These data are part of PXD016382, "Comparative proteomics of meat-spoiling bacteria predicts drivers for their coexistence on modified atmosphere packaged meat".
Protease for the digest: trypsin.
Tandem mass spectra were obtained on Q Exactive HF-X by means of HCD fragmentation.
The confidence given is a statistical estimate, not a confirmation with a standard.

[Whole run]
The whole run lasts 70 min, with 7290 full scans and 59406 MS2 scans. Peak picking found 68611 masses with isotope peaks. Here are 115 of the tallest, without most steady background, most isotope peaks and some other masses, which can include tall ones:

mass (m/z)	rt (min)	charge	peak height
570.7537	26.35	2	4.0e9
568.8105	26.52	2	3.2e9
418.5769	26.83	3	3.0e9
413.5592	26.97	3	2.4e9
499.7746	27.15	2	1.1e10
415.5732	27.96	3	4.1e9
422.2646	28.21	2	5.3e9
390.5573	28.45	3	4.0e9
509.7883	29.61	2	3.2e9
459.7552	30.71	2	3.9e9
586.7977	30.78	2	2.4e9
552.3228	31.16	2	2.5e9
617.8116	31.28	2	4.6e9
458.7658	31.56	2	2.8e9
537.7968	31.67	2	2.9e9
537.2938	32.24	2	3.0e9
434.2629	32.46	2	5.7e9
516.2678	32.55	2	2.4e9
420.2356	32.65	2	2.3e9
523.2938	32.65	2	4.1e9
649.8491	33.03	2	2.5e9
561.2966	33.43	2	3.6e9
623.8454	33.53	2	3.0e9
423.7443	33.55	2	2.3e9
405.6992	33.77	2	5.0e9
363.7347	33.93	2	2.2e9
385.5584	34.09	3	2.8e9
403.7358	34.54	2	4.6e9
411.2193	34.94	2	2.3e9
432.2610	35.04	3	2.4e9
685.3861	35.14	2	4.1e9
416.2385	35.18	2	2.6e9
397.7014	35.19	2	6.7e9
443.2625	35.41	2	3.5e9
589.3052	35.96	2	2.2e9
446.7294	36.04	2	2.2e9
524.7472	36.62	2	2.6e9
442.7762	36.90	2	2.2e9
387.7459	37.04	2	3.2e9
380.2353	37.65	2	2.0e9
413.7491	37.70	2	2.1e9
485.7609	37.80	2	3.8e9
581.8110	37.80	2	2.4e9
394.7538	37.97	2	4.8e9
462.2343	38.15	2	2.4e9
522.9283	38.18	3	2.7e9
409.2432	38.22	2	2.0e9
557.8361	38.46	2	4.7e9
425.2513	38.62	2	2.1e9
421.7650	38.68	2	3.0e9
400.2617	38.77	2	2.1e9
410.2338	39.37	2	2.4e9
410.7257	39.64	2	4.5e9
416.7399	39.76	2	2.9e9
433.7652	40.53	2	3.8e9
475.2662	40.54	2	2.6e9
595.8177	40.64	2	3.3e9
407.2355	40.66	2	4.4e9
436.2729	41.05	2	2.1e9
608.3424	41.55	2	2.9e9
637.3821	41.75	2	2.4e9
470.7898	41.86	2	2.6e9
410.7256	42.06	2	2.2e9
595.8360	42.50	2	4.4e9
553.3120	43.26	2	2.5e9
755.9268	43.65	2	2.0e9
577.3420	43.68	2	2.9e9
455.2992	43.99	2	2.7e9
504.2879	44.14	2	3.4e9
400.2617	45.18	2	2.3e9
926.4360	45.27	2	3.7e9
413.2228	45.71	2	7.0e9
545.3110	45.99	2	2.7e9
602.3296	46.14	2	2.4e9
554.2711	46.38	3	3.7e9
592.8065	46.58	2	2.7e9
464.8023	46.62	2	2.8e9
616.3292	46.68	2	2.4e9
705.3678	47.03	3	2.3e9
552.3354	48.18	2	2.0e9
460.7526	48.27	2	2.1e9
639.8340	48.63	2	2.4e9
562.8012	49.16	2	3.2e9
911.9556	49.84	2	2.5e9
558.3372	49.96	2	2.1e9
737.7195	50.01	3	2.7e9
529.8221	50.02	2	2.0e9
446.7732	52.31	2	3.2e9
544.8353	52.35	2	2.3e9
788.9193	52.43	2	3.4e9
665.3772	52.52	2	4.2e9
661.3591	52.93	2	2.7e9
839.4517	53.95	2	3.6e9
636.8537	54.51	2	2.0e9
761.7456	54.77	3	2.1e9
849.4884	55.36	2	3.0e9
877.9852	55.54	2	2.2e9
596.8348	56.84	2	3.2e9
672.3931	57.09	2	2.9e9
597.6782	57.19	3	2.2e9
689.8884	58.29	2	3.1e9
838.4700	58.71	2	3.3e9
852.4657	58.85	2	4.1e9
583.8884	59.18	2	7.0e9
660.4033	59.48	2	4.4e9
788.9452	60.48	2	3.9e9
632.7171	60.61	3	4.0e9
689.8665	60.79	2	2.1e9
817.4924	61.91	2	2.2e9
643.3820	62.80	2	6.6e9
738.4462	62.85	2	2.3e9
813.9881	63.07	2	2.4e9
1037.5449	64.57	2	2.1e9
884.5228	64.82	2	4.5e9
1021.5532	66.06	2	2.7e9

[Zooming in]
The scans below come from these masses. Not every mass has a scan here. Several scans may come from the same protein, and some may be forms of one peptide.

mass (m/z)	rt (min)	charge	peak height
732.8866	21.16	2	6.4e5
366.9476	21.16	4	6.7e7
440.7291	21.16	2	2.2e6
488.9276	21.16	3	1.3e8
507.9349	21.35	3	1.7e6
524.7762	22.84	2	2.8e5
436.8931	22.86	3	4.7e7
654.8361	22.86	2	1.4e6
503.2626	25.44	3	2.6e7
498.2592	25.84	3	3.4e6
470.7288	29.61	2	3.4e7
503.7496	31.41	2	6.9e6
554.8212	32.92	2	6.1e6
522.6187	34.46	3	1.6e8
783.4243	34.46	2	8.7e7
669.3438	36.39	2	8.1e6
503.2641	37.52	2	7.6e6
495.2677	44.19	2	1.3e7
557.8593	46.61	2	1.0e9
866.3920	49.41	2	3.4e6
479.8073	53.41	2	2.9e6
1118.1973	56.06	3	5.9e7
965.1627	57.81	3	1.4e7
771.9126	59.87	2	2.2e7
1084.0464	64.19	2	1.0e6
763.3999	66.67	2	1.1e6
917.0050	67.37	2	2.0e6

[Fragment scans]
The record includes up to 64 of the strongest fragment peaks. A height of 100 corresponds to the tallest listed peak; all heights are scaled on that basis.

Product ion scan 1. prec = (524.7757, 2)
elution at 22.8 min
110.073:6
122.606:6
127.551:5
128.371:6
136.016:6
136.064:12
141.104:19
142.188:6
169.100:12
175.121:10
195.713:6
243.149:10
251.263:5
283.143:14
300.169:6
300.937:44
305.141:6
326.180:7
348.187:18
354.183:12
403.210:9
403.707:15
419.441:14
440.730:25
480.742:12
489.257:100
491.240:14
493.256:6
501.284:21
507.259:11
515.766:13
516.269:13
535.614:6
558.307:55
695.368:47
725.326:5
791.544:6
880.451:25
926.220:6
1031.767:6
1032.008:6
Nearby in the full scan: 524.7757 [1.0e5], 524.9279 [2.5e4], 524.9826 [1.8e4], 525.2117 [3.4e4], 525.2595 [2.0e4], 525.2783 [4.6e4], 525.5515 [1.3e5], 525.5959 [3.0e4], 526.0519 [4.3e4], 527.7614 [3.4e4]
Interpretation: APGQHGPTQR [0.99]
From: Small ribosomal subunit protein uS4 (rpsD, A0A1D2KMZ7)
Peak assignments: 110.073 (imm(H)) | 141.104 (a2) | 169.100 (b2) | 175.121 (y1) | 283.143 (internal PGQ) | 348.187 (y6^2) | 354.183 (b4) | 403.210 (y7-18^2) | 403.707 (y7-17^2) | 440.730 (y8^2) | 480.742 (y9-17^2) | 489.257 (y9^2) | 491.240 (b5) | 501.284 (y4) | 515.766 (parent-18^2) | 516.269 (parent-18^2+i) | 558.307 (y5) | 695.368 (y6) | 880.451 (y8)

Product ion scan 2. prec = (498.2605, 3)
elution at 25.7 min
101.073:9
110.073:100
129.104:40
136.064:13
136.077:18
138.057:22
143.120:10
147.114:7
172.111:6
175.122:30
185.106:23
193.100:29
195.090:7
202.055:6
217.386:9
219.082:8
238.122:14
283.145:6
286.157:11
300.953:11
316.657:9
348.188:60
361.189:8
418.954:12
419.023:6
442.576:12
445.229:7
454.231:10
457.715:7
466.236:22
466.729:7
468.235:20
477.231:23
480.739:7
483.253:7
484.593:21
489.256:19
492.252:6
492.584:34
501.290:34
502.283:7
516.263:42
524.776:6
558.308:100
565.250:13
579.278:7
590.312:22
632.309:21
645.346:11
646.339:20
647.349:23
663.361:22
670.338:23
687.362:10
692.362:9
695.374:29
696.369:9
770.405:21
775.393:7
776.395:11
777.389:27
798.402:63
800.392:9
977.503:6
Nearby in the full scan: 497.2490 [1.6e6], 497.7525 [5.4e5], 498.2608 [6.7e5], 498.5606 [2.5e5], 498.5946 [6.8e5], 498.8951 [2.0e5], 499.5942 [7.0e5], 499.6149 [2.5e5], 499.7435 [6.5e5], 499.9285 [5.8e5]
Against scan 1, the neutral mass is about 444.22 Da heavier. Recurring here: scan 1's y1, y4, y5, y6, y6^2 and y9^2. Moved by the same mass: that scan's b4 to 798.402 (b7 here).
Interpretation: (fo)-RPYAPGQHGPTQR [0.80]; alternatively anything else [0.20]
From: Small ribosomal subunit protein uS4 (rpsD, A0A1D2KMZ7), if the peptide is right
Peak assignments: 101.073 (imm(Q)) | 110.073 (imm(H)) | 136.077 (imm(Y)) | 175.122 (y1) | 185.106 (b1) | 195.090 (internal HG) | 283.145 (internal PGQ) | 286.157 (y2-17) | 348.188 (y6^2) | 445.229 (b3) | 468.235 (b8^2) | 477.231 (internal PGQHG) | 480.739 (y9-17^2) | 489.256 (y9^2) | 492.252 (parent-18^3) | 492.584 (parent-17^3) | 501.290 (y4) | 516.263 (b4) | 524.776 (y10^2) | 558.308 (y5) | 670.338 (b6) | 695.374 (y6) | 770.405 (a7) | 798.402 (b7) | 977.503 (y9)

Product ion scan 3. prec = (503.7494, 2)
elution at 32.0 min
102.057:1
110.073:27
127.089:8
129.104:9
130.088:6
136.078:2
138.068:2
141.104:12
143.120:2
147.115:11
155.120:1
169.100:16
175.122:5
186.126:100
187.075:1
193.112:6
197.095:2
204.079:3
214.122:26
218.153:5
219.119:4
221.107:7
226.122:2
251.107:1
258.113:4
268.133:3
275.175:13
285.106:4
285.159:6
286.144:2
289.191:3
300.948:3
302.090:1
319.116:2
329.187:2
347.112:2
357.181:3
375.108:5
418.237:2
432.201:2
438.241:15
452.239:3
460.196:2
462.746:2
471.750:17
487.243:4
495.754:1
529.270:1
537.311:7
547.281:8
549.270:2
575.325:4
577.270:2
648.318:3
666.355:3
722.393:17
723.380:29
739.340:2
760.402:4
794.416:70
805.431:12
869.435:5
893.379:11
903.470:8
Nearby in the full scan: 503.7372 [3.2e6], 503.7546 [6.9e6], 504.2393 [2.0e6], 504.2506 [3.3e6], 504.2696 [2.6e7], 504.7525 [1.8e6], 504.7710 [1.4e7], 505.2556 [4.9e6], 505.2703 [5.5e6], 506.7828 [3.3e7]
Interpretation: HM(ox)FGITER [0.90]
From: Small ribosomal subunit protein uS4 (rpsD, A0A1D2KMZ7)
Peak assignments: 102.057 (imm(E)) | 110.073 (imm(H)) | 175.122 (y1) | 221.107 (b2-64) | 285.106 (b2) | 471.750 (parent-64^2) | 575.325 (y5) | 722.393 (y6) | 805.431 (y7-64) | 869.435 (y7)

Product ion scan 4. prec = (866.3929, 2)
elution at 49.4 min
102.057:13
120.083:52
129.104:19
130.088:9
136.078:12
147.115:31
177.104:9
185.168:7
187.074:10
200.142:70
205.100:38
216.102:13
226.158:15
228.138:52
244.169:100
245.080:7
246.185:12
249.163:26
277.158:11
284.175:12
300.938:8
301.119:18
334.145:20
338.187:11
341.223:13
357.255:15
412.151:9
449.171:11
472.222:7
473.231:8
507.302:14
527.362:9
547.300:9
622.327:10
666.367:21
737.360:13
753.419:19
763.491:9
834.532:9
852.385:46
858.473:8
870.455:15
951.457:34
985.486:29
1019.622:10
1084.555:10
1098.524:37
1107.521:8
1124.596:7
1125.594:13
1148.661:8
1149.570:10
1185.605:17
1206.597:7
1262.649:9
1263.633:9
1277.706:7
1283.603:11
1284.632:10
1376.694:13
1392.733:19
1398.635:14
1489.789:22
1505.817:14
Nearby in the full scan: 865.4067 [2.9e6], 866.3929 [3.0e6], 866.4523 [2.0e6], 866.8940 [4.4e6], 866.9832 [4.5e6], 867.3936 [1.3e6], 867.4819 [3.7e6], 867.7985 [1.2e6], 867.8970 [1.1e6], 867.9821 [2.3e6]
Interpretation: FGEN(deam)GQFVDDDNFVK [0.99]
From: Class I SAM-dependent rRNA methyltransferase (rlmI, A0A1D2K448)
Peak assignments: 102.057 (imm(E)) | 120.083 (imm(F)) | 129.104 (y1-18) | 130.088 (y1-17) | 147.115 (y1) | 177.104 (a2) | 205.100 (b2) | 246.185 (y2) | 301.119 (internal N(deam)GQ) | 334.145 (b3) | 449.171 (b4) | 507.302 (y4) | 622.327 (y5) | 737.360 (y6) | 852.385 (y7) | 951.457 (y8) | 1098.524 (y9) | 1283.603 (y11) | 1398.635 (y12)

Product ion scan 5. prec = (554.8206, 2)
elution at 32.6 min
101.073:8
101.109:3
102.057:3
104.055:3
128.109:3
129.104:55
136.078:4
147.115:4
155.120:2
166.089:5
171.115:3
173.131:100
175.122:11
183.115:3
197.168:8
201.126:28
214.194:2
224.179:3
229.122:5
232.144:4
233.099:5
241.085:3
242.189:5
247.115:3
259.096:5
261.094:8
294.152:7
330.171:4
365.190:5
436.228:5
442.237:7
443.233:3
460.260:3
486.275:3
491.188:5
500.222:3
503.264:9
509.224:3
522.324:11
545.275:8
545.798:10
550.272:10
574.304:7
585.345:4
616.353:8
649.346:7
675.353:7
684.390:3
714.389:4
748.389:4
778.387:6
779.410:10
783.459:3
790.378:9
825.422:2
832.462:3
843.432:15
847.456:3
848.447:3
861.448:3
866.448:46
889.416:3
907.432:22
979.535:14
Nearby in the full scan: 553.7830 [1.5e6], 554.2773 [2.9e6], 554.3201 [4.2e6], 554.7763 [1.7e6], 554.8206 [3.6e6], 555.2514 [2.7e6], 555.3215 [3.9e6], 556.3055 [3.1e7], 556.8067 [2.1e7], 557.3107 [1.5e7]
Interpretation: unassigned

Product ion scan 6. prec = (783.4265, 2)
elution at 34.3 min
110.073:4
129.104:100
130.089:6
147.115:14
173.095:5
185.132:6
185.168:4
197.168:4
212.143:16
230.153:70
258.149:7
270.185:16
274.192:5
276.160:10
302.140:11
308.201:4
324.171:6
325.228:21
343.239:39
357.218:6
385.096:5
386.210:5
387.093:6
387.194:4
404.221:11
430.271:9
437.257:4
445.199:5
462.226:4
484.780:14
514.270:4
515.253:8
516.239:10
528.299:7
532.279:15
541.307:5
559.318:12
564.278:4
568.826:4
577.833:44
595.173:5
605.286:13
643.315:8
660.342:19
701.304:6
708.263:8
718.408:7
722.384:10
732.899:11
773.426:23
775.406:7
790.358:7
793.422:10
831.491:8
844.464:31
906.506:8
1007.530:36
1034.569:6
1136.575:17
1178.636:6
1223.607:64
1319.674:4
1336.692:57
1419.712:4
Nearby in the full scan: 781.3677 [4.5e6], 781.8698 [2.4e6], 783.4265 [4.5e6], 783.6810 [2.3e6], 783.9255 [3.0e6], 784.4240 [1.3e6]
Interpretation: TKLSEYALQQQEK [0.99]
From: Small ribosomal subunit protein uS4 (rpsD, A0A1D2KMZ7)
Peak assignments: 129.104 (y1-18) | 130.089 (y1-17) | 147.115 (y1) | 185.132 (internal AL) | 212.143 (b2-18) | 230.153 (b2) | 258.149 (y2-18) | 276.160 (y2) | 325.228 (b3-18) | 343.239 (b3) | 386.210 (y3-18) | 387.194 (y3-17) | 404.221 (y3) | 430.271 (b4) | 514.270 (y4-18) | 515.253 (y4-17) | 532.279 (y4) | 541.307 (b5-18) | 559.318 (b5) | 643.315 (y5-17) | 660.342 (y5) | 722.384 (b6) | 732.899 (y12^2) | 773.426 (y6) | 775.406 (b7-18) | 793.422 (b7) | 844.464 (y7) | 906.506 (b8) | 1007.530 (y8) | 1034.569 (b9) | 1136.575 (y9) | 1223.607 (y10) | 1319.674 (y11-17) | 1336.692 (y11)

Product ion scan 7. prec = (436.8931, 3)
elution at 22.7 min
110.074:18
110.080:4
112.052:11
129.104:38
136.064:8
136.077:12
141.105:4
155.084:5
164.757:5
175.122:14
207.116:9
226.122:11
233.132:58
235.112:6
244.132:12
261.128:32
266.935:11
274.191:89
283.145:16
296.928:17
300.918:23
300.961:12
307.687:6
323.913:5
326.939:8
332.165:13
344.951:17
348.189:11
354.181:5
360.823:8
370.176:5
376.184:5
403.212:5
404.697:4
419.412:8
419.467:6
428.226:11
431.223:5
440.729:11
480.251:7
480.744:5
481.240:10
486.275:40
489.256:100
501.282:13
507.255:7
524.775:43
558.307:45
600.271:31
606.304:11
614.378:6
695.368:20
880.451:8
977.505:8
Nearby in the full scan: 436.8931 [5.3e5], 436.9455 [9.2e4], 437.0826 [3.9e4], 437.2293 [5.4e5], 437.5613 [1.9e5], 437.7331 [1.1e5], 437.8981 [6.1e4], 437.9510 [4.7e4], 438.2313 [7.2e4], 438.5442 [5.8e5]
Against scan 1, this peptide measures about 260.12 Da heavier. The two peak together, so the shorter may have broken off the longer in the ion source. Recurring here: scan 1's y1, y4, y5, y6, y6^2, y8, y8^2 and y9^2.
Interpretation: PYAPGQHGPTQR [0.99]
From: Small ribosomal subunit protein uS4 (rpsD, A0A1D2KMZ7)
Peak assignments: 110.074 (imm(H)) | 136.077 (imm(Y)) | 155.084 (internal PG) | 175.122 (y1) | 207.116 (internal YA-28) | 226.122 (internal APG) | 233.132 (a2) | 235.112 (internal YA) | 261.128 (b2) | 283.145 (internal PGQ) | 332.165 (b3) | 348.189 (y6^2) | 354.181 (internal APGQ) | 376.184 (b7^2) | 403.212 (y7-18^2) | 404.697 (b8^2) | 440.729 (y8^2) | 480.251 (y9-18^2) | 480.744 (y9-17^2) | 489.256 (y9^2) | 501.282 (y4) | 524.775 (y10^2) | 558.307 (y5) | 606.304 (y11^2) | 695.368 (y6) | 880.451 (y8) | 977.505 (y9)

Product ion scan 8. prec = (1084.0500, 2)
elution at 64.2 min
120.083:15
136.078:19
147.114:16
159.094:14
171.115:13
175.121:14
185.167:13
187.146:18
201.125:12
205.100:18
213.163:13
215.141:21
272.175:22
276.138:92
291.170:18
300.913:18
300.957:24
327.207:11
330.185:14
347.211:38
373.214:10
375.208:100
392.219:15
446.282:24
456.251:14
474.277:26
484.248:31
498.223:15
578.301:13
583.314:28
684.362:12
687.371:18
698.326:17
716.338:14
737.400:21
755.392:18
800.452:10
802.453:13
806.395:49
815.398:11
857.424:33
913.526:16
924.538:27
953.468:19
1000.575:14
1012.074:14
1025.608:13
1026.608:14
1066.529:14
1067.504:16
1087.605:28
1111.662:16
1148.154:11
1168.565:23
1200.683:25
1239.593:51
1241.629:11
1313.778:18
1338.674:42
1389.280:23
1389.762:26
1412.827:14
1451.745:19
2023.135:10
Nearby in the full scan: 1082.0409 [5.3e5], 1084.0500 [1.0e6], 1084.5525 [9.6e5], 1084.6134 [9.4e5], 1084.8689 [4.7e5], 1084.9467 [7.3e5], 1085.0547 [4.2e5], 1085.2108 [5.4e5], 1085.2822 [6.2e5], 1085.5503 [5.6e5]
Interpretation: IEGTWEIVATNFPMWTSGK [0.99]
From: Lipocalin-like domain-containing protein (BTBSAS_20212, A0A2X0S6I7)
Peak assignments: 120.083 (imm(F)) | 147.114 (y1) | 159.094 (imm(W)) | 215.141 (a2) | 291.170 (y3) | 392.219 (y4) | 578.301 (y5) | 698.326 (b6-18) | 716.338 (b6) | 806.395 (y7) | 953.468 (y8) | 1067.504 (y9) | 1168.565 (y10) | 1239.593 (y11) | 1338.674 (y12) | 1451.745 (y13)
Apparently also in the isolation window: GFAVVPTEGVVTAPVDGEIVILYGTQHAIGIK, charge 3, m/z 1084.27; its peaks: 205.100 (b2) | 276.138 (b3) | 375.208 (b4) | 474.277 (b5) | 924.538 (y9) | 1087.605 (y10) | 1200.683 (y11) | 1313.778 (y12)

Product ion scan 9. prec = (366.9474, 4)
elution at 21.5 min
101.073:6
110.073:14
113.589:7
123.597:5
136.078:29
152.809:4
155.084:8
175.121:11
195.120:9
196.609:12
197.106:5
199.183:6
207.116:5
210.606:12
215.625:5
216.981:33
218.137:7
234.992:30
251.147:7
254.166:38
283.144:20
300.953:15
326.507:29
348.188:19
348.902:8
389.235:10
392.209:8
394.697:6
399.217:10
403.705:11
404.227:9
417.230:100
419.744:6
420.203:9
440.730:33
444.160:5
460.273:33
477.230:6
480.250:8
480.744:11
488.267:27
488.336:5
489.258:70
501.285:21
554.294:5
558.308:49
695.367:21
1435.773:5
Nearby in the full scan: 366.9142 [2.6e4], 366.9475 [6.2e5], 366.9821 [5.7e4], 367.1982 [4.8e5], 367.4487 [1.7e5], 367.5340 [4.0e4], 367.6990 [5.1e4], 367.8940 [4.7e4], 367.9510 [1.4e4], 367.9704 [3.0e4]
Compared with scan 7, this peptide measures about 156.10 Da heavier. Recurring here: that scan's y1, y4, y5, y6, y6^2, y8^2 and y9^2. Moved by the same mass: that scan's b2 to 417.230 (b3 here), b3 to 488.267 (b4 here).
Interpretation: RPYAPGQHGPTQR [0.99]
From: Small ribosomal subunit protein uS4 (rpsD, A0A1D2KMZ7)
Peak assignments: 101.073 (imm(Q)) | 110.073 (imm(H)) | 136.078 (imm(Y)) | 155.084 (internal PG) | 175.121 (y1) | 251.147 (y4^2) | 254.166 (b2) | 283.144 (internal PGQ) | 326.507 (y9^3) | 348.188 (y6^2) | 389.235 (a3) | 399.217 (b3-18) | 403.705 (y7-17^2) | 404.227 (y3) | 417.230 (b3) | 420.203 (internal PGQH) | 440.730 (y8^2) | 460.273 (a4) | 477.230 (internal PGQHG) | 480.250 (y9-18^2) | 480.744 (y9-17^2) | 488.267 (b4) | 489.258 (y9^2) | 501.285 (y4) | 558.308 (y5) | 695.367 (y6)

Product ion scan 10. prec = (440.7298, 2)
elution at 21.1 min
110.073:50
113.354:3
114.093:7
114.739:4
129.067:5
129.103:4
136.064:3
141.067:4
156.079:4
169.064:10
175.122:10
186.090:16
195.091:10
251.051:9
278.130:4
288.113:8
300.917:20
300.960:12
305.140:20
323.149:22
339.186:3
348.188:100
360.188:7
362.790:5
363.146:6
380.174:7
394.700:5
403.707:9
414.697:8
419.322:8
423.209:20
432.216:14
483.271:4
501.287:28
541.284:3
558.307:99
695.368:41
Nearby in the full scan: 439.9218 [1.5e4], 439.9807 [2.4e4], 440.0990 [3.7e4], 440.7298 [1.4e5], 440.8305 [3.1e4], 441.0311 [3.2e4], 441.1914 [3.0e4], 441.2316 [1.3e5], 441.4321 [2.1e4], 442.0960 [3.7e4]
Relative to scan 1, the neutral mass is about 168.09 Da lighter. The peaks in common include that scan's y1, y4, y5, y6 and y6^2. Shifted by that mass: scan 1's b4 to 186.090 (b2 here), b5 to 323.149 (b3 here).
Interpretation: GQHGPTQR [0.98]
From: Small ribosomal subunit protein uS4 (rpsD, A0A1D2KMZ7)
Peak assignments: 110.073 (imm(H)) | 169.064 (b2-17) | 175.122 (y1) | 186.090 (b2) | 195.091 (internal HG) | 305.140 (b3-18) | 323.149 (b3) | 339.186 (y6-18^2) | 348.188 (y6^2) | 363.146 (b4-17) | 380.174 (b4) | 403.707 (y7-17^2) | 432.216 (parent-17^2) | 483.271 (y4-18) | 501.287 (y4) | 541.284 (y5-17) | 558.307 (y5) | 695.368 (y6)

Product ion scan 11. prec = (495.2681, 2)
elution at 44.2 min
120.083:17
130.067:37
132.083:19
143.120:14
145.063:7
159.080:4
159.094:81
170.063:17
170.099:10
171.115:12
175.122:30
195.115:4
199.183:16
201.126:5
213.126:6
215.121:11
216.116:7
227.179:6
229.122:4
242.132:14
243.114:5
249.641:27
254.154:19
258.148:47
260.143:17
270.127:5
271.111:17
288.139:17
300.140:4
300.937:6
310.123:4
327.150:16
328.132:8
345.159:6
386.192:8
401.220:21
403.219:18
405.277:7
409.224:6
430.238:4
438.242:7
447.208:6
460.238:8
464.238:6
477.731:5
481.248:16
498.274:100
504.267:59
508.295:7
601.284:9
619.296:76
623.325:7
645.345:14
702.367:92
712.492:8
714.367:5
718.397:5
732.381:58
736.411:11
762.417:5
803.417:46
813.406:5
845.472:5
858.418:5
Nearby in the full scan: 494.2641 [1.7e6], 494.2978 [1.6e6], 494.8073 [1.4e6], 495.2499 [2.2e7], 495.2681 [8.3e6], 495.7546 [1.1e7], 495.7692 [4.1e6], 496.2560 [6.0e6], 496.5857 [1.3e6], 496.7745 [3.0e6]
Interpretation: SGLLDTPMR [0.90]
From: GTP cyclohydrolase 1 (folE, A0A1D2KB87)
Peak assignments: 145.063 (b2) | 175.122 (y1) | 258.148 (b3) | 386.192 (y3-17) | 403.219 (y3) | 504.267 (y4) | 601.284 (y5-18) | 619.296 (y5) | 714.367 (y6-18) | 732.381 (y6) | 845.472 (y7)
Apparently also in the isolation window: WTGFPPER, charge 2, m/z 495.25; its peaks: 288.139 (b2) | 345.159 (b3) | 401.220 (y3) | 498.274 (y4) | 645.345 (y5) | 702.367 (y6) | 803.417 (y7)

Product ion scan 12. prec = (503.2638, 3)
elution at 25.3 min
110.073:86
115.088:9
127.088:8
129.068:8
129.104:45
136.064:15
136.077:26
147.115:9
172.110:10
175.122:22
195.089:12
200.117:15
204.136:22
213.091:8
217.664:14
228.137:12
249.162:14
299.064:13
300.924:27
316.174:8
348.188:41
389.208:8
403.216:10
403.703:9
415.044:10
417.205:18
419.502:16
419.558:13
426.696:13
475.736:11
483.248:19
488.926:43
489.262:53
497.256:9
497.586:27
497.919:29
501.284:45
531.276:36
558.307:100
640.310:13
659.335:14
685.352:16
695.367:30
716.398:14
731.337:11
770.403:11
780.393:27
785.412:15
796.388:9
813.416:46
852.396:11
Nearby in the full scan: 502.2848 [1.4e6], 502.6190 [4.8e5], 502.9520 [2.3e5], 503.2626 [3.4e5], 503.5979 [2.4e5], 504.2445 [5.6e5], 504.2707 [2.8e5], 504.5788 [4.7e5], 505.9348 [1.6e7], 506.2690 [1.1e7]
Against scan 9, the neutral mass is about 43.01 Da heavier. Recurring here: that scan's y1, y4, y5, y6 and y6^2. Shifted by that mass: scan 9's b4 to 531.276.
Interpretation: (carb)-RPYAPGQHGPTQR [0.75]; alternatively anything else [0.25]
From: Small ribosomal subunit protein uS4 (rpsD, A0A1D2KMZ7), if the peptide is right
Peak assignments: 110.073 (imm(H)) | 136.077 (imm(Y)) | 175.122 (y1) | 195.089 (internal HG) | 200.117 (b1) | 348.188 (y6^2) | 403.216 (y7-18^2) | 403.703 (y7-17^2) | 475.736 (b8^2) | 497.256 (parent-18^3) | 497.586 (parent-17^3) | 497.919 (parent-17^3+i) | 501.284 (y4) | 531.276 (b4) | 558.307 (y5) | 685.352 (b6) | 695.367 (y6) | 785.412 (a7) | 796.388 (b7-17) | 813.416 (b7)

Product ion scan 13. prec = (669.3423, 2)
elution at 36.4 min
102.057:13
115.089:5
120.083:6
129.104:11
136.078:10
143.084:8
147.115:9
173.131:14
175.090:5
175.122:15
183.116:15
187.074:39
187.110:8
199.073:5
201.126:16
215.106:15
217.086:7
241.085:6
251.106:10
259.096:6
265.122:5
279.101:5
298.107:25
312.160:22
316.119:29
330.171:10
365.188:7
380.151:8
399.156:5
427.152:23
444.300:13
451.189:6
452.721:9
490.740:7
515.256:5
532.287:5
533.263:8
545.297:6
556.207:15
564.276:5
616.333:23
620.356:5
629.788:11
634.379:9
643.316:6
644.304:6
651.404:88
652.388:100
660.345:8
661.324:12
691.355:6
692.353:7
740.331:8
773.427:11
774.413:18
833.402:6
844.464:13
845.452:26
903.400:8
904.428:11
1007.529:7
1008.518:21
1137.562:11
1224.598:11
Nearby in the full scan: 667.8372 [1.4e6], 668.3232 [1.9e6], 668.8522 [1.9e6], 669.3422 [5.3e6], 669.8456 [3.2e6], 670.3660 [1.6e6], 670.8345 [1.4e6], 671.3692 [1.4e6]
Interpretation: LSEYALQQ(deam)QEK [0.50]; alternatively LSEYALQQQ(deam)EK [0.30]; alternatively LSEYALQ(deam)QQEK [0.20]
The peaks do not settle the modification site.
From: Small ribosomal subunit protein uS4 (rpsD, A0A1D2KMZ7)
Peak assignments (best match): 102.057 (imm(E)) | 129.104 (y1-18) | 136.078 (imm(Y)) | 147.115 (y1) | 173.131 (a2) | 183.116 (b2-18) | 201.126 (b2) | 312.160 (b3-18) | 330.171 (b3) | 380.151 (internal SEY) | 451.189 (internal SEYA) | 515.256 (y4-18) | 533.263 (y4) | 564.276 (b5) | 643.316 (y5-18) | 644.304 (y5-17) | 660.345 (parent-18^2) | 661.324 (y5) | 774.413 (y6) | 845.452 (y7) | 1008.518 (y8) | 1137.562 (y9) | 1224.598 (y10)

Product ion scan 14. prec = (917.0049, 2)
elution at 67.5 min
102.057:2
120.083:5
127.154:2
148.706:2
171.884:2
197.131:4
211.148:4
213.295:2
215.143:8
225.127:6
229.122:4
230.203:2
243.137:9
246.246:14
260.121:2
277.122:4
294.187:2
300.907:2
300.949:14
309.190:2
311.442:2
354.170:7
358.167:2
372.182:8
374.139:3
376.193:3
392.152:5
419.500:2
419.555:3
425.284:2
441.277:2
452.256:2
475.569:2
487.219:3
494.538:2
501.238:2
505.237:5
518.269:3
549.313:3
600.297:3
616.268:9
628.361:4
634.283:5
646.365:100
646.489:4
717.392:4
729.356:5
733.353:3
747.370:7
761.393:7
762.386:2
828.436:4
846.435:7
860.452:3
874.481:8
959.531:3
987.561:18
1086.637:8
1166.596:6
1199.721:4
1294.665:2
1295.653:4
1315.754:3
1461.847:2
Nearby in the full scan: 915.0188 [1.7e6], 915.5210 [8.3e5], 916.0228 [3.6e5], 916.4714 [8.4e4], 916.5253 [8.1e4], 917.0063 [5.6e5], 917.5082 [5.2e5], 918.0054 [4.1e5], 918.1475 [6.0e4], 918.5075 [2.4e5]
Interpretation: ELEFDLVILDPPSFAK [0.99]
From: Class I SAM-dependent rRNA methyltransferase (rlmI, A0A1D2K448)
Peak assignments: 102.057 (a1) | 120.083 (imm(F)) | 215.143 (a2) | 225.127 (b2-18) | 229.122 (internal DL) | 243.137 (b2) | 277.122 (internal EF) | 354.170 (b3-18) | 372.182 (b3) | 374.139 (internal EFD-18) | 376.193 (internal FDL) | 392.152 (internal EFD) | 441.277 (internal DLVI) | 452.256 (y4) | 501.238 (b4-18) | 505.237 (internal LEFD) | 549.313 (y5) | 616.268 (b5-18) | 628.361 (y6-18) | 634.283 (b5) | 646.365 (y6) | 729.356 (b6-18) | 747.370 (b6) | 761.393 (y7) | 828.436 (b7-18) | 846.435 (b7) | 874.481 (y8) | 959.531 (b8) | 987.561 (y9) | 1086.637 (y10) | 1199.721 (y11)

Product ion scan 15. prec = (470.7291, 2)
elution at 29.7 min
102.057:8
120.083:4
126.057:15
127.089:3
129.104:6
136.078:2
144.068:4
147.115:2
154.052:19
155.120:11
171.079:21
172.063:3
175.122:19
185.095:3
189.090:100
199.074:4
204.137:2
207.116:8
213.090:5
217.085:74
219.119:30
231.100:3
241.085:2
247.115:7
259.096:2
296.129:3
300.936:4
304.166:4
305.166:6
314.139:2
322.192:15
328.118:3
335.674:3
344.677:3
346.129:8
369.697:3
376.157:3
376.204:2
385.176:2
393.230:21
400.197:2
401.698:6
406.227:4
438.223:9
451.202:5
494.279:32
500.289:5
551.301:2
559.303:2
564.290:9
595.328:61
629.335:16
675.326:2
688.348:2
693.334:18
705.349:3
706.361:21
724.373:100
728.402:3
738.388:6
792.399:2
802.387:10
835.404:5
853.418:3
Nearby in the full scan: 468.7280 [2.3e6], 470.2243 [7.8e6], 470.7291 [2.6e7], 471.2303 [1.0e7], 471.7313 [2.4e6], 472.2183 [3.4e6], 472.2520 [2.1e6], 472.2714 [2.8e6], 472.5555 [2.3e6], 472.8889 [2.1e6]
Interpretation: SEETTAFR [0.99]
From: Class I SAM-dependent rRNA methyltransferase (rlmI, A0A1D2K448)
Peak assignments: 102.057 (imm(E)) | 120.083 (imm(F)) | 175.122 (y1) | 189.090 (a2) | 199.074 (b2-18) | 213.090 (internal ET-18) | 217.085 (b2) | 231.100 (internal ET) | 241.085 (internal EE-18) | 259.096 (internal EE) | 305.166 (y2-17) | 322.192 (y2) | 328.118 (b3-18) | 346.129 (b3) | 376.204 (y3-17) | 393.230 (y3) | 494.279 (y4) | 595.328 (y5) | 706.361 (y6-18) | 724.373 (y6) | 835.404 (y7-18) | 853.418 (y7)
Apparently also in the isolation window: M(ox)VELM(ox)ER, charge 2, m/z 470.22; its peaks: 247.115 (b2) | 304.166 (y2) | 376.157 (b3) | 451.202 (y3) | 564.290 (y4) | 693.334 (y5) | 792.399 (y6)

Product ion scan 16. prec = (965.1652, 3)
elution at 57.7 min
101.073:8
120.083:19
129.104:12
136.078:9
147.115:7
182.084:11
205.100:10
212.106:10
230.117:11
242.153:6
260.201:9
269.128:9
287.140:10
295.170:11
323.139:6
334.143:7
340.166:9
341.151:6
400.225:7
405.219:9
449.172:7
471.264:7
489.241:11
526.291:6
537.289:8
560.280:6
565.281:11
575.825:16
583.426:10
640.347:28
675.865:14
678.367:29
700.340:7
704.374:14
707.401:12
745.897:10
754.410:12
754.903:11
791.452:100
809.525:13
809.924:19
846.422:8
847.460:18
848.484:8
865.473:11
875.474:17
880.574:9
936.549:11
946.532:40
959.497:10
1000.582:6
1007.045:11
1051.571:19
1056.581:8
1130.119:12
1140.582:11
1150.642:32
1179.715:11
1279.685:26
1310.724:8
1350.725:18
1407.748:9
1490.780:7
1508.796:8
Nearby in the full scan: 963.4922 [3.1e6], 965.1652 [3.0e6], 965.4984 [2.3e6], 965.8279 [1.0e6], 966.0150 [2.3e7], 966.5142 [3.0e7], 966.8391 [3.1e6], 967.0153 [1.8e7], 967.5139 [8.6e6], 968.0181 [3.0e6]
Interpretation: FGEN(deam)GQFVDDDNFVKGEIAPEPLIIK at M+1 [0.80]; alternatively FGENGQFVDDDNFVKGEIAPEPLIIK at M+2 [0.05]
The 1 Da shift has two readings: isotope or deamidation.
From: Class I SAM-dependent rRNA methyltransferase (rlmI, A0A1D2K448)
Peak assignments (best match): 101.073 (imm(Q)) | 120.083 (imm(F)) | 129.104 (y1-18) | 147.115 (y1) | 205.100 (b2) | 260.201 (y2) | 334.143 (b3) | 449.172 (b4) | 583.426 (y5) | 809.525 (y7) | 1007.045 (y18^2) | 1056.581 (y19^2) | 1130.119 (y20^2) | 1179.715 (y11)

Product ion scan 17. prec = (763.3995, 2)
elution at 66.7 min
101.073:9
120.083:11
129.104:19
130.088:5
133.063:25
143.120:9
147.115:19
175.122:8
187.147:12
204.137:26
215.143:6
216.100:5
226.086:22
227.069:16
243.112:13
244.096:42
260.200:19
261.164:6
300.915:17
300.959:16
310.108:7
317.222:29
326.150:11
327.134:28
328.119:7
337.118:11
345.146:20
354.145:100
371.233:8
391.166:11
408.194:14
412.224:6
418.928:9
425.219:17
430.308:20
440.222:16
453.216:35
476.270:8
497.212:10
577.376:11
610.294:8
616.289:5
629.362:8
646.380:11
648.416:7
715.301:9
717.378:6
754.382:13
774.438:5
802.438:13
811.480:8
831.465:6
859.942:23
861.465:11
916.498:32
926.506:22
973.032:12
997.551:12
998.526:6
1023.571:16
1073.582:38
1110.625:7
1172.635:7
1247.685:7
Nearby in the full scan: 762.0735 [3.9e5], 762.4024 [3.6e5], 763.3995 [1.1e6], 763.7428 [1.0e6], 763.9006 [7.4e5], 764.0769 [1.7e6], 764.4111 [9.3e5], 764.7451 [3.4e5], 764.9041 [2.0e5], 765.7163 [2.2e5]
Interpretation: (pyro)-QNQVFDYAFILGK [0.99]
From: Class I SAM-dependent rRNA methyltransferase (rlmI, A0A1D2K448)
Peak assignments: 101.073 (imm(Q)) | 120.083 (imm(F)) | 129.104 (y1-18) | 130.088 (y1-17) | 147.115 (y1) | 204.137 (y2) | 226.086 (b2) | 243.112 (internal NQ) | 261.164 (internal FI) | 317.222 (y3) | 326.150 (a3) | 337.118 (b3-17) | 354.145 (b3) | 425.219 (a4) | 430.308 (y4) | 453.216 (b4) | 497.212 (internal FDYA) | 577.376 (y5) | 648.416 (y6) | 754.382 (parent-18^2) | 811.480 (y7) | 926.506 (y8) | 1073.582 (y9) | 1172.635 (y10)

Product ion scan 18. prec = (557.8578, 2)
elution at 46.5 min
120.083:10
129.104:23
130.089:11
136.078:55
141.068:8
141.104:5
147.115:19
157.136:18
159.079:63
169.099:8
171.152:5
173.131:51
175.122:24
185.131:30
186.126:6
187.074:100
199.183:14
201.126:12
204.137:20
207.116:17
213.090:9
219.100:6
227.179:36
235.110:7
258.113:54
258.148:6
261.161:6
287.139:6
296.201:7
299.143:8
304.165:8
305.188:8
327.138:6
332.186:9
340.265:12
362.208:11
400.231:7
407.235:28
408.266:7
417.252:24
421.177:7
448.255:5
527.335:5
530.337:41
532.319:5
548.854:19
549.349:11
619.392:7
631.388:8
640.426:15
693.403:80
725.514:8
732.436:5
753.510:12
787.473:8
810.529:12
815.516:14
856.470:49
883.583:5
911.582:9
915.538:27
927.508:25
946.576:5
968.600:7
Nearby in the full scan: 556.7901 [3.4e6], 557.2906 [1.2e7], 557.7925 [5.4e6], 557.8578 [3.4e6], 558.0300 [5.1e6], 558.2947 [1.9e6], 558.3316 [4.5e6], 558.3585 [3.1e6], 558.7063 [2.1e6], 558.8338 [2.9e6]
Interpretation: RLGLSLLGTGK [0.60]; alternatively RLGISLLGTGK [0.30]
Mass alone cannot separate the I and L versions.
From: Small ribosomal subunit protein uS4 (rpsD, A0A1D2KMZ7)
Peak assignments (best match): 129.104 (y1-18) | 130.089 (y1-17) | 147.115 (y1) | 186.126 (y2-18) | 204.137 (y2) | 305.188 (y3) | 362.208 (y4) | 527.335 (b5) | 548.854 (parent-18^2) | 549.349 (parent-17^2) | 640.426 (b6) | 725.514 (a7) | 753.510 (b7) | 810.529 (b8) | 883.583 (a9) | 911.582 (b9) | 968.600 (b10)
Apparently also in the isolation window: DAAYYIIER, charge 2, m/z 557.29; its peaks: 175.122 (y1) | 187.074 (b2) | 258.113 (b3) | 304.165 (y2) | 417.252 (y3) | 421.177 (b4) | 530.337 (y4) | 693.403 (y5) | 856.470 (y6) | 927.508 (y7)

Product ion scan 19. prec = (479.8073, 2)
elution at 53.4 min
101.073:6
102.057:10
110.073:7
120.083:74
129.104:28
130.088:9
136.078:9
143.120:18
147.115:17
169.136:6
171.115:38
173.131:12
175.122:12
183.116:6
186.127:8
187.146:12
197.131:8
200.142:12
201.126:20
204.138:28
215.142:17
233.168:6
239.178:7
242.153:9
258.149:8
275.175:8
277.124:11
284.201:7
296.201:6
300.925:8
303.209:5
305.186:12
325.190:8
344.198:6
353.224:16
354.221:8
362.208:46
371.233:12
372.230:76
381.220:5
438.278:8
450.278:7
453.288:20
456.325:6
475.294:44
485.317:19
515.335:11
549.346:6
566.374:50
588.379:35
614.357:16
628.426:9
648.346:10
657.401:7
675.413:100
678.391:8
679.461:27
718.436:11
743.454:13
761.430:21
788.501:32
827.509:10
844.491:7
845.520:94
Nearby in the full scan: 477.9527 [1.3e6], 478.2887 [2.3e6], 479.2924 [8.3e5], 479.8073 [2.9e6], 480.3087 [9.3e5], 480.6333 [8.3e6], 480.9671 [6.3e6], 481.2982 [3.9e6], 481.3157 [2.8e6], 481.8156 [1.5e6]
Interpretation: LGLSLLGTGK [0.65]; alternatively LGISLLGTGK [0.35]
Mass alone cannot separate the I and L versions.
From: Small ribosomal subunit protein uS4 (rpsD, A0A1D2KMZ7)
Peak assignments (best match): 129.104 (y1-18) | 130.088 (y1-17) | 143.120 (a2) | 147.115 (y1) | 171.115 (b2) | 173.131 (internal LS-28) | 183.116 (internal LS-18) | 186.127 (y2-18) | 201.126 (internal LS) | 204.138 (y2) | 258.149 (internal GLS) | 284.201 (b3) | 305.186 (y3) | 344.198 (y4-18) | 353.224 (b4-18) | 362.208 (y4) | 371.233 (b4) | 475.294 (y5) | 588.379 (y6) | 657.401 (y7-18) | 675.413 (y7) | 788.501 (y8) | 827.509 (y9-18) | 845.520 (y9)
Apparently also in the isolation window: KPVGAILFEIPAGK, charge 3, m/z 480.63; its peaks: 275.175 (y3) | 372.230 (y4) | 453.288 (b5) | 485.317 (y5) | 566.374 (b6) | 614.357 (y6) | 679.461 (b7) | 761.430 (y7)

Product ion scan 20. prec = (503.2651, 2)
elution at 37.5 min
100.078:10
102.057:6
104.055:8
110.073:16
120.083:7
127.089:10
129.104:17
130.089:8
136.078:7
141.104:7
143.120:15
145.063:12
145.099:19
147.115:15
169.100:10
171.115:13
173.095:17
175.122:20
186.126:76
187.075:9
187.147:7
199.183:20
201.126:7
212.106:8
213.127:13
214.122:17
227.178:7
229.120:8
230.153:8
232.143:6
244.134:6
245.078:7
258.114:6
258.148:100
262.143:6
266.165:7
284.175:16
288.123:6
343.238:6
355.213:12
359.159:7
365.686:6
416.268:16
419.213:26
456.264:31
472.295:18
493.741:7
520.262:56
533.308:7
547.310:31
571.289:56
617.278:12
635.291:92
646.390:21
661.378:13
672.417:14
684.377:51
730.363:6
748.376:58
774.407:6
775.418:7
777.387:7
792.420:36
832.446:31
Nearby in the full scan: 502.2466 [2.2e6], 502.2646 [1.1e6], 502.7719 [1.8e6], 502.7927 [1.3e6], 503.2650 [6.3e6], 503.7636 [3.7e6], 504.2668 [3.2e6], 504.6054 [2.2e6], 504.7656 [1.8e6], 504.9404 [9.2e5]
Relative to scan 11, this peptide measures about 15.99 Da heavier. Shared peaks include that scan's b2, b3 and y1. Shifted by that mass: that scan's y3 to 419.213, y4 to 520.262, y5 to 635.291, y6 to 748.376.
Interpretation: SGLLDTPM(ox)R [0.99]
From: GTP cyclohydrolase 1 (folE, A0A1D2KB87)
Peak assignments: 104.055 (imm(M)) | 145.063 (b2) | 175.122 (y1) | 230.153 (a3) | 258.148 (b3) | 355.213 (y3-64) | 365.686 (y6-18^2) | 419.213 (y3) | 456.264 (y4-64) | 520.262 (y4) | 571.289 (y5-64) | 617.278 (y5-18) | 635.291 (y5) | 684.377 (y6-64) | 730.363 (y6-18) | 748.376 (y6)
Apparently also in the isolation window: ATGEVMAIGR, charge 2, m/z 502.77; its peaks: 173.095 (b2) | 232.143 (y2) | 359.159 (b4) | 416.268 (y4) | 547.310 (y5) | 832.446 (y8)

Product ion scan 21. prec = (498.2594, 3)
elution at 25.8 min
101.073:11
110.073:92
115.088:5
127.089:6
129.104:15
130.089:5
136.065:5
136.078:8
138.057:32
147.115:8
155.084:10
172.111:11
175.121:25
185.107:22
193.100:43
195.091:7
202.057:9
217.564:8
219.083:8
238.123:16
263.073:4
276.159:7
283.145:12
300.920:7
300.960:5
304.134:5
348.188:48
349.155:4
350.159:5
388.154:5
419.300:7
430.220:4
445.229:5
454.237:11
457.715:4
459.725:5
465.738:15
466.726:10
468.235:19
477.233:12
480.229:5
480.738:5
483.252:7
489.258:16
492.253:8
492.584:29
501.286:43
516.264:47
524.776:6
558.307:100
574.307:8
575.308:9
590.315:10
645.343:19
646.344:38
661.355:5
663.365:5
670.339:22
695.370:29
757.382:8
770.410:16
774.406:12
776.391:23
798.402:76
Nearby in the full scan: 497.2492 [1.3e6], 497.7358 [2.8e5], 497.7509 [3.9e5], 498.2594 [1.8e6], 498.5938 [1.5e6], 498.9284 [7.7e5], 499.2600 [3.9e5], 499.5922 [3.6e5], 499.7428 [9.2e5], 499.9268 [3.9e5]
Compared with scan 9, this peptide measures about 28.00 Da heavier. The peaks in common include that scan's y1, y4, y5, y6, y6^2 and y9^2. Moved by the same mass: that scan's b3 to 445.229, b4 to 516.264.
Interpretation: (fo)-RPYAPGQHGPTQR [0.80]; alternatively anything else [0.20]
From: Small ribosomal subunit protein uS4 (rpsD, A0A1D2KMZ7), if the peptide is right
Peak assignments: 101.073 (imm(Q)) | 110.073 (imm(H)) | 127.089 (internal PG-28) | 136.078 (imm(Y)) | 155.084 (internal PG) | 175.121 (y1) | 185.107 (b1) | 195.091 (internal HG) | 283.145 (internal PGQ) | 348.188 (y6^2) | 445.229 (b3) | 459.725 (b8-17^2) | 468.235 (b8^2) | 489.258 (y9^2) | 492.253 (parent-18^3) | 492.584 (parent-17^3) | 501.286 (y4) | 516.264 (b4) | 524.776 (y10^2) | 558.307 (y5) | 670.339 (b6) | 695.370 (y6) | 770.410 (a7) | 798.402 (b7)

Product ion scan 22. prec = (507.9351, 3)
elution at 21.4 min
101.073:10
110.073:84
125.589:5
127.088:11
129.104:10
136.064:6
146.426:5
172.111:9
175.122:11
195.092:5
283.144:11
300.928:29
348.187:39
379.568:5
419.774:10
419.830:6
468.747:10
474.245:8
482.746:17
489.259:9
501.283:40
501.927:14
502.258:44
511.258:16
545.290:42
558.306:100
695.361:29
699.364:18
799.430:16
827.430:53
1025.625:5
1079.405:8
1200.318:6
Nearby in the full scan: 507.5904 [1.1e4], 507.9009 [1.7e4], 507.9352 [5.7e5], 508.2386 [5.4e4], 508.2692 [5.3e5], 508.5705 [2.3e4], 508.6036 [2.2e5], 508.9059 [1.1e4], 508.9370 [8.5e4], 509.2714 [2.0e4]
Relative to scan 9, the neutral mass is about 57.02 Da heavier. The peaks in common include scan 9's y1, y4, y5, y6, y6^2 and y9^2. Shifted by that mass: that scan's b3 to 474.245, b4 to 545.290.
Interpretation: (cam)-RPYAPGQHGPTQR [0.60]; alternatively anything else [0.40]
From: Small ribosomal subunit protein uS4 (rpsD, A0A1D2KMZ7), if the peptide is right
Peak assignments: 101.073 (imm(Q)) | 110.073 (imm(H)) | 175.122 (y1) | 195.092 (internal HG) | 283.144 (internal PGQ) | 348.187 (y6^2) | 474.245 (b3) | 482.746 (b8^2) | 489.259 (y9^2) | 501.283 (y4) | 501.927 (parent-18^3) | 502.258 (parent-17^3) | 511.258 (b9^2) | 545.290 (b4) | 558.306 (y5) | 695.361 (y6) | 699.364 (b6) | 799.430 (a7) | 827.430 (b7)

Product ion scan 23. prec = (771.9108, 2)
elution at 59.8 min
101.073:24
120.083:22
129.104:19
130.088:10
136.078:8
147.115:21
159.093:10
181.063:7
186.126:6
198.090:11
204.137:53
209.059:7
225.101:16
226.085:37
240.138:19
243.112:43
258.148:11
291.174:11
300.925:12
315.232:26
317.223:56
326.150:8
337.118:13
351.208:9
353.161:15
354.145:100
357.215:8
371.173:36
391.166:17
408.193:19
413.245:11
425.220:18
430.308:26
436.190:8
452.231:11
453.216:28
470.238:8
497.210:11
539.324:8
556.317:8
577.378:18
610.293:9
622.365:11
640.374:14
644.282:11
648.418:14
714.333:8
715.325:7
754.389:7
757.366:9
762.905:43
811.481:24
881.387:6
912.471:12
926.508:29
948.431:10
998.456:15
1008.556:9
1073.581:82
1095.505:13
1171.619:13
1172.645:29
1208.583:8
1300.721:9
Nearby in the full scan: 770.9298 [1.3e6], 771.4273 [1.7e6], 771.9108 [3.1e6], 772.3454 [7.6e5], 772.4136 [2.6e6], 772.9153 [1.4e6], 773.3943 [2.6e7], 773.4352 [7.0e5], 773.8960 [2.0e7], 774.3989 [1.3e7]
Against scan 17, this peptide measures about 17.02 Da heavier. Recurring here: that scan's y3, y4, y5, y6, y7, y8, y9 and y10. Moved by the same mass: that scan's b2 to 243.112, b3 to 371.173, b4 to 470.238.
Interpretation: QNQVFDYAFILGK [0.99]
From: Class I SAM-dependent rRNA methyltransferase (rlmI, A0A1D2K448)
Peak assignments: 101.073 (a1) | 120.083 (imm(F)) | 129.104 (y1-18) | 130.088 (y1-17) | 136.078 (imm(Y)) | 147.115 (y1) | 186.126 (y2-18) | 204.137 (y2) | 225.101 (b2-18) | 226.085 (b2-17) | 243.112 (b2) | 317.223 (y3) | 353.161 (b3-18) | 354.145 (b3-17) | 371.173 (b3) | 430.308 (y4) | 452.231 (b4-18) | 453.216 (b4-17) | 470.238 (b4) | 497.210 (internal FDYA) | 577.378 (y5) | 648.418 (y6) | 714.333 (b6-18) | 762.905 (parent-18^2) | 811.481 (y7) | 926.508 (y8) | 948.431 (b8-18) | 1073.581 (y9) | 1095.505 (b9-18) | 1172.645 (y10) | 1208.583 (b10-18) | 1300.721 (y11)

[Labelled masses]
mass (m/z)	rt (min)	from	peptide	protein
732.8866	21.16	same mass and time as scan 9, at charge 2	RPYAPGQHGPTQR	rpsD
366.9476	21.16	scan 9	RPYAPGQHGPTQR	rpsD
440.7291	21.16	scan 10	GQHGPTQR	rpsD
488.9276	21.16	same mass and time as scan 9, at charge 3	RPYAPGQHGPTQR	rpsD
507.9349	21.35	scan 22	(cam)-RPYAPGQHGPTQR (uncertain)	rpsD, if the peptide is right
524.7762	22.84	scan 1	APGQHGPTQR	rpsD
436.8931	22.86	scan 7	PYAPGQHGPTQR	rpsD
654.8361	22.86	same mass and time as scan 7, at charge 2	PYAPGQHGPTQR	rpsD
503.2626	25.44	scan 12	(carb)-RPYAPGQHGPTQR (uncertain)	rpsD, if the peptide is right
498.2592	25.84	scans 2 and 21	(fo)-RPYAPGQHGPTQR (uncertain)	rpsD, if the peptide is right
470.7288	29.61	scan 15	SEETTAFR	rlmI
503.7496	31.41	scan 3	HM(ox)FGITER	rpsD
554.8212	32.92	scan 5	unknown	-
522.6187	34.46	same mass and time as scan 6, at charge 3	TKLSEYALQQQEK	rpsD
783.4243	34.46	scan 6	TKLSEYALQQQEK	rpsD
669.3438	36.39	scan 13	LSEYALQQ(deam)QEK (site uncertain)	rpsD
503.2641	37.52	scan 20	SGLLDTPM(ox)R	folE
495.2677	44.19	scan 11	SGLLDTPMR	folE
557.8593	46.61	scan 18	RLGLSLLGTGK (I or L uncertain)	rpsD
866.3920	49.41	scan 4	FGEN(deam)GQFVDDDNFVK	rlmI
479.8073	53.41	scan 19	LGLSLLGTGK (I or L uncertain)	rpsD
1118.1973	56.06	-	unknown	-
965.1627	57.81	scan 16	FGEN(deam)GQFVDDDNFVKGEIAPEPLIIK at M+1 (uncertain)	rlmI
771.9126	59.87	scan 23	QNQVFDYAFILGK	rlmI
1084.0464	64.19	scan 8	IEGTWEIVATNFPMWTSGK	Lipocalin-like domain-containing protein (A0A2X0S6I7)
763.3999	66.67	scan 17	(pyro)-QNQVFDYAFILGK	rlmI
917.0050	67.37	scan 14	ELEFDLVILDPPSFAK	rlmI

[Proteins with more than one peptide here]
- Scans 1, 3, 6, 7, 9, 10, 13, 18 and 19: 9 peptides of Small ribosomal subunit protein uS4 (rpsD, A0A1D2KMZ7). These scans cover residues 14-24, 29-54 and 59-66 of its 200 residues. Scans 2, 12, 21 and 22 may belong here too.
- Scans 4, 14, 15, 16, 17 and 23: 5 peptides of Class I SAM-dependent rRNA methyltransferase (rlmI, A0A1D2K448). These scans cover residues 66-78, 92-99, 155-180 and 286-301 of its 392 residues.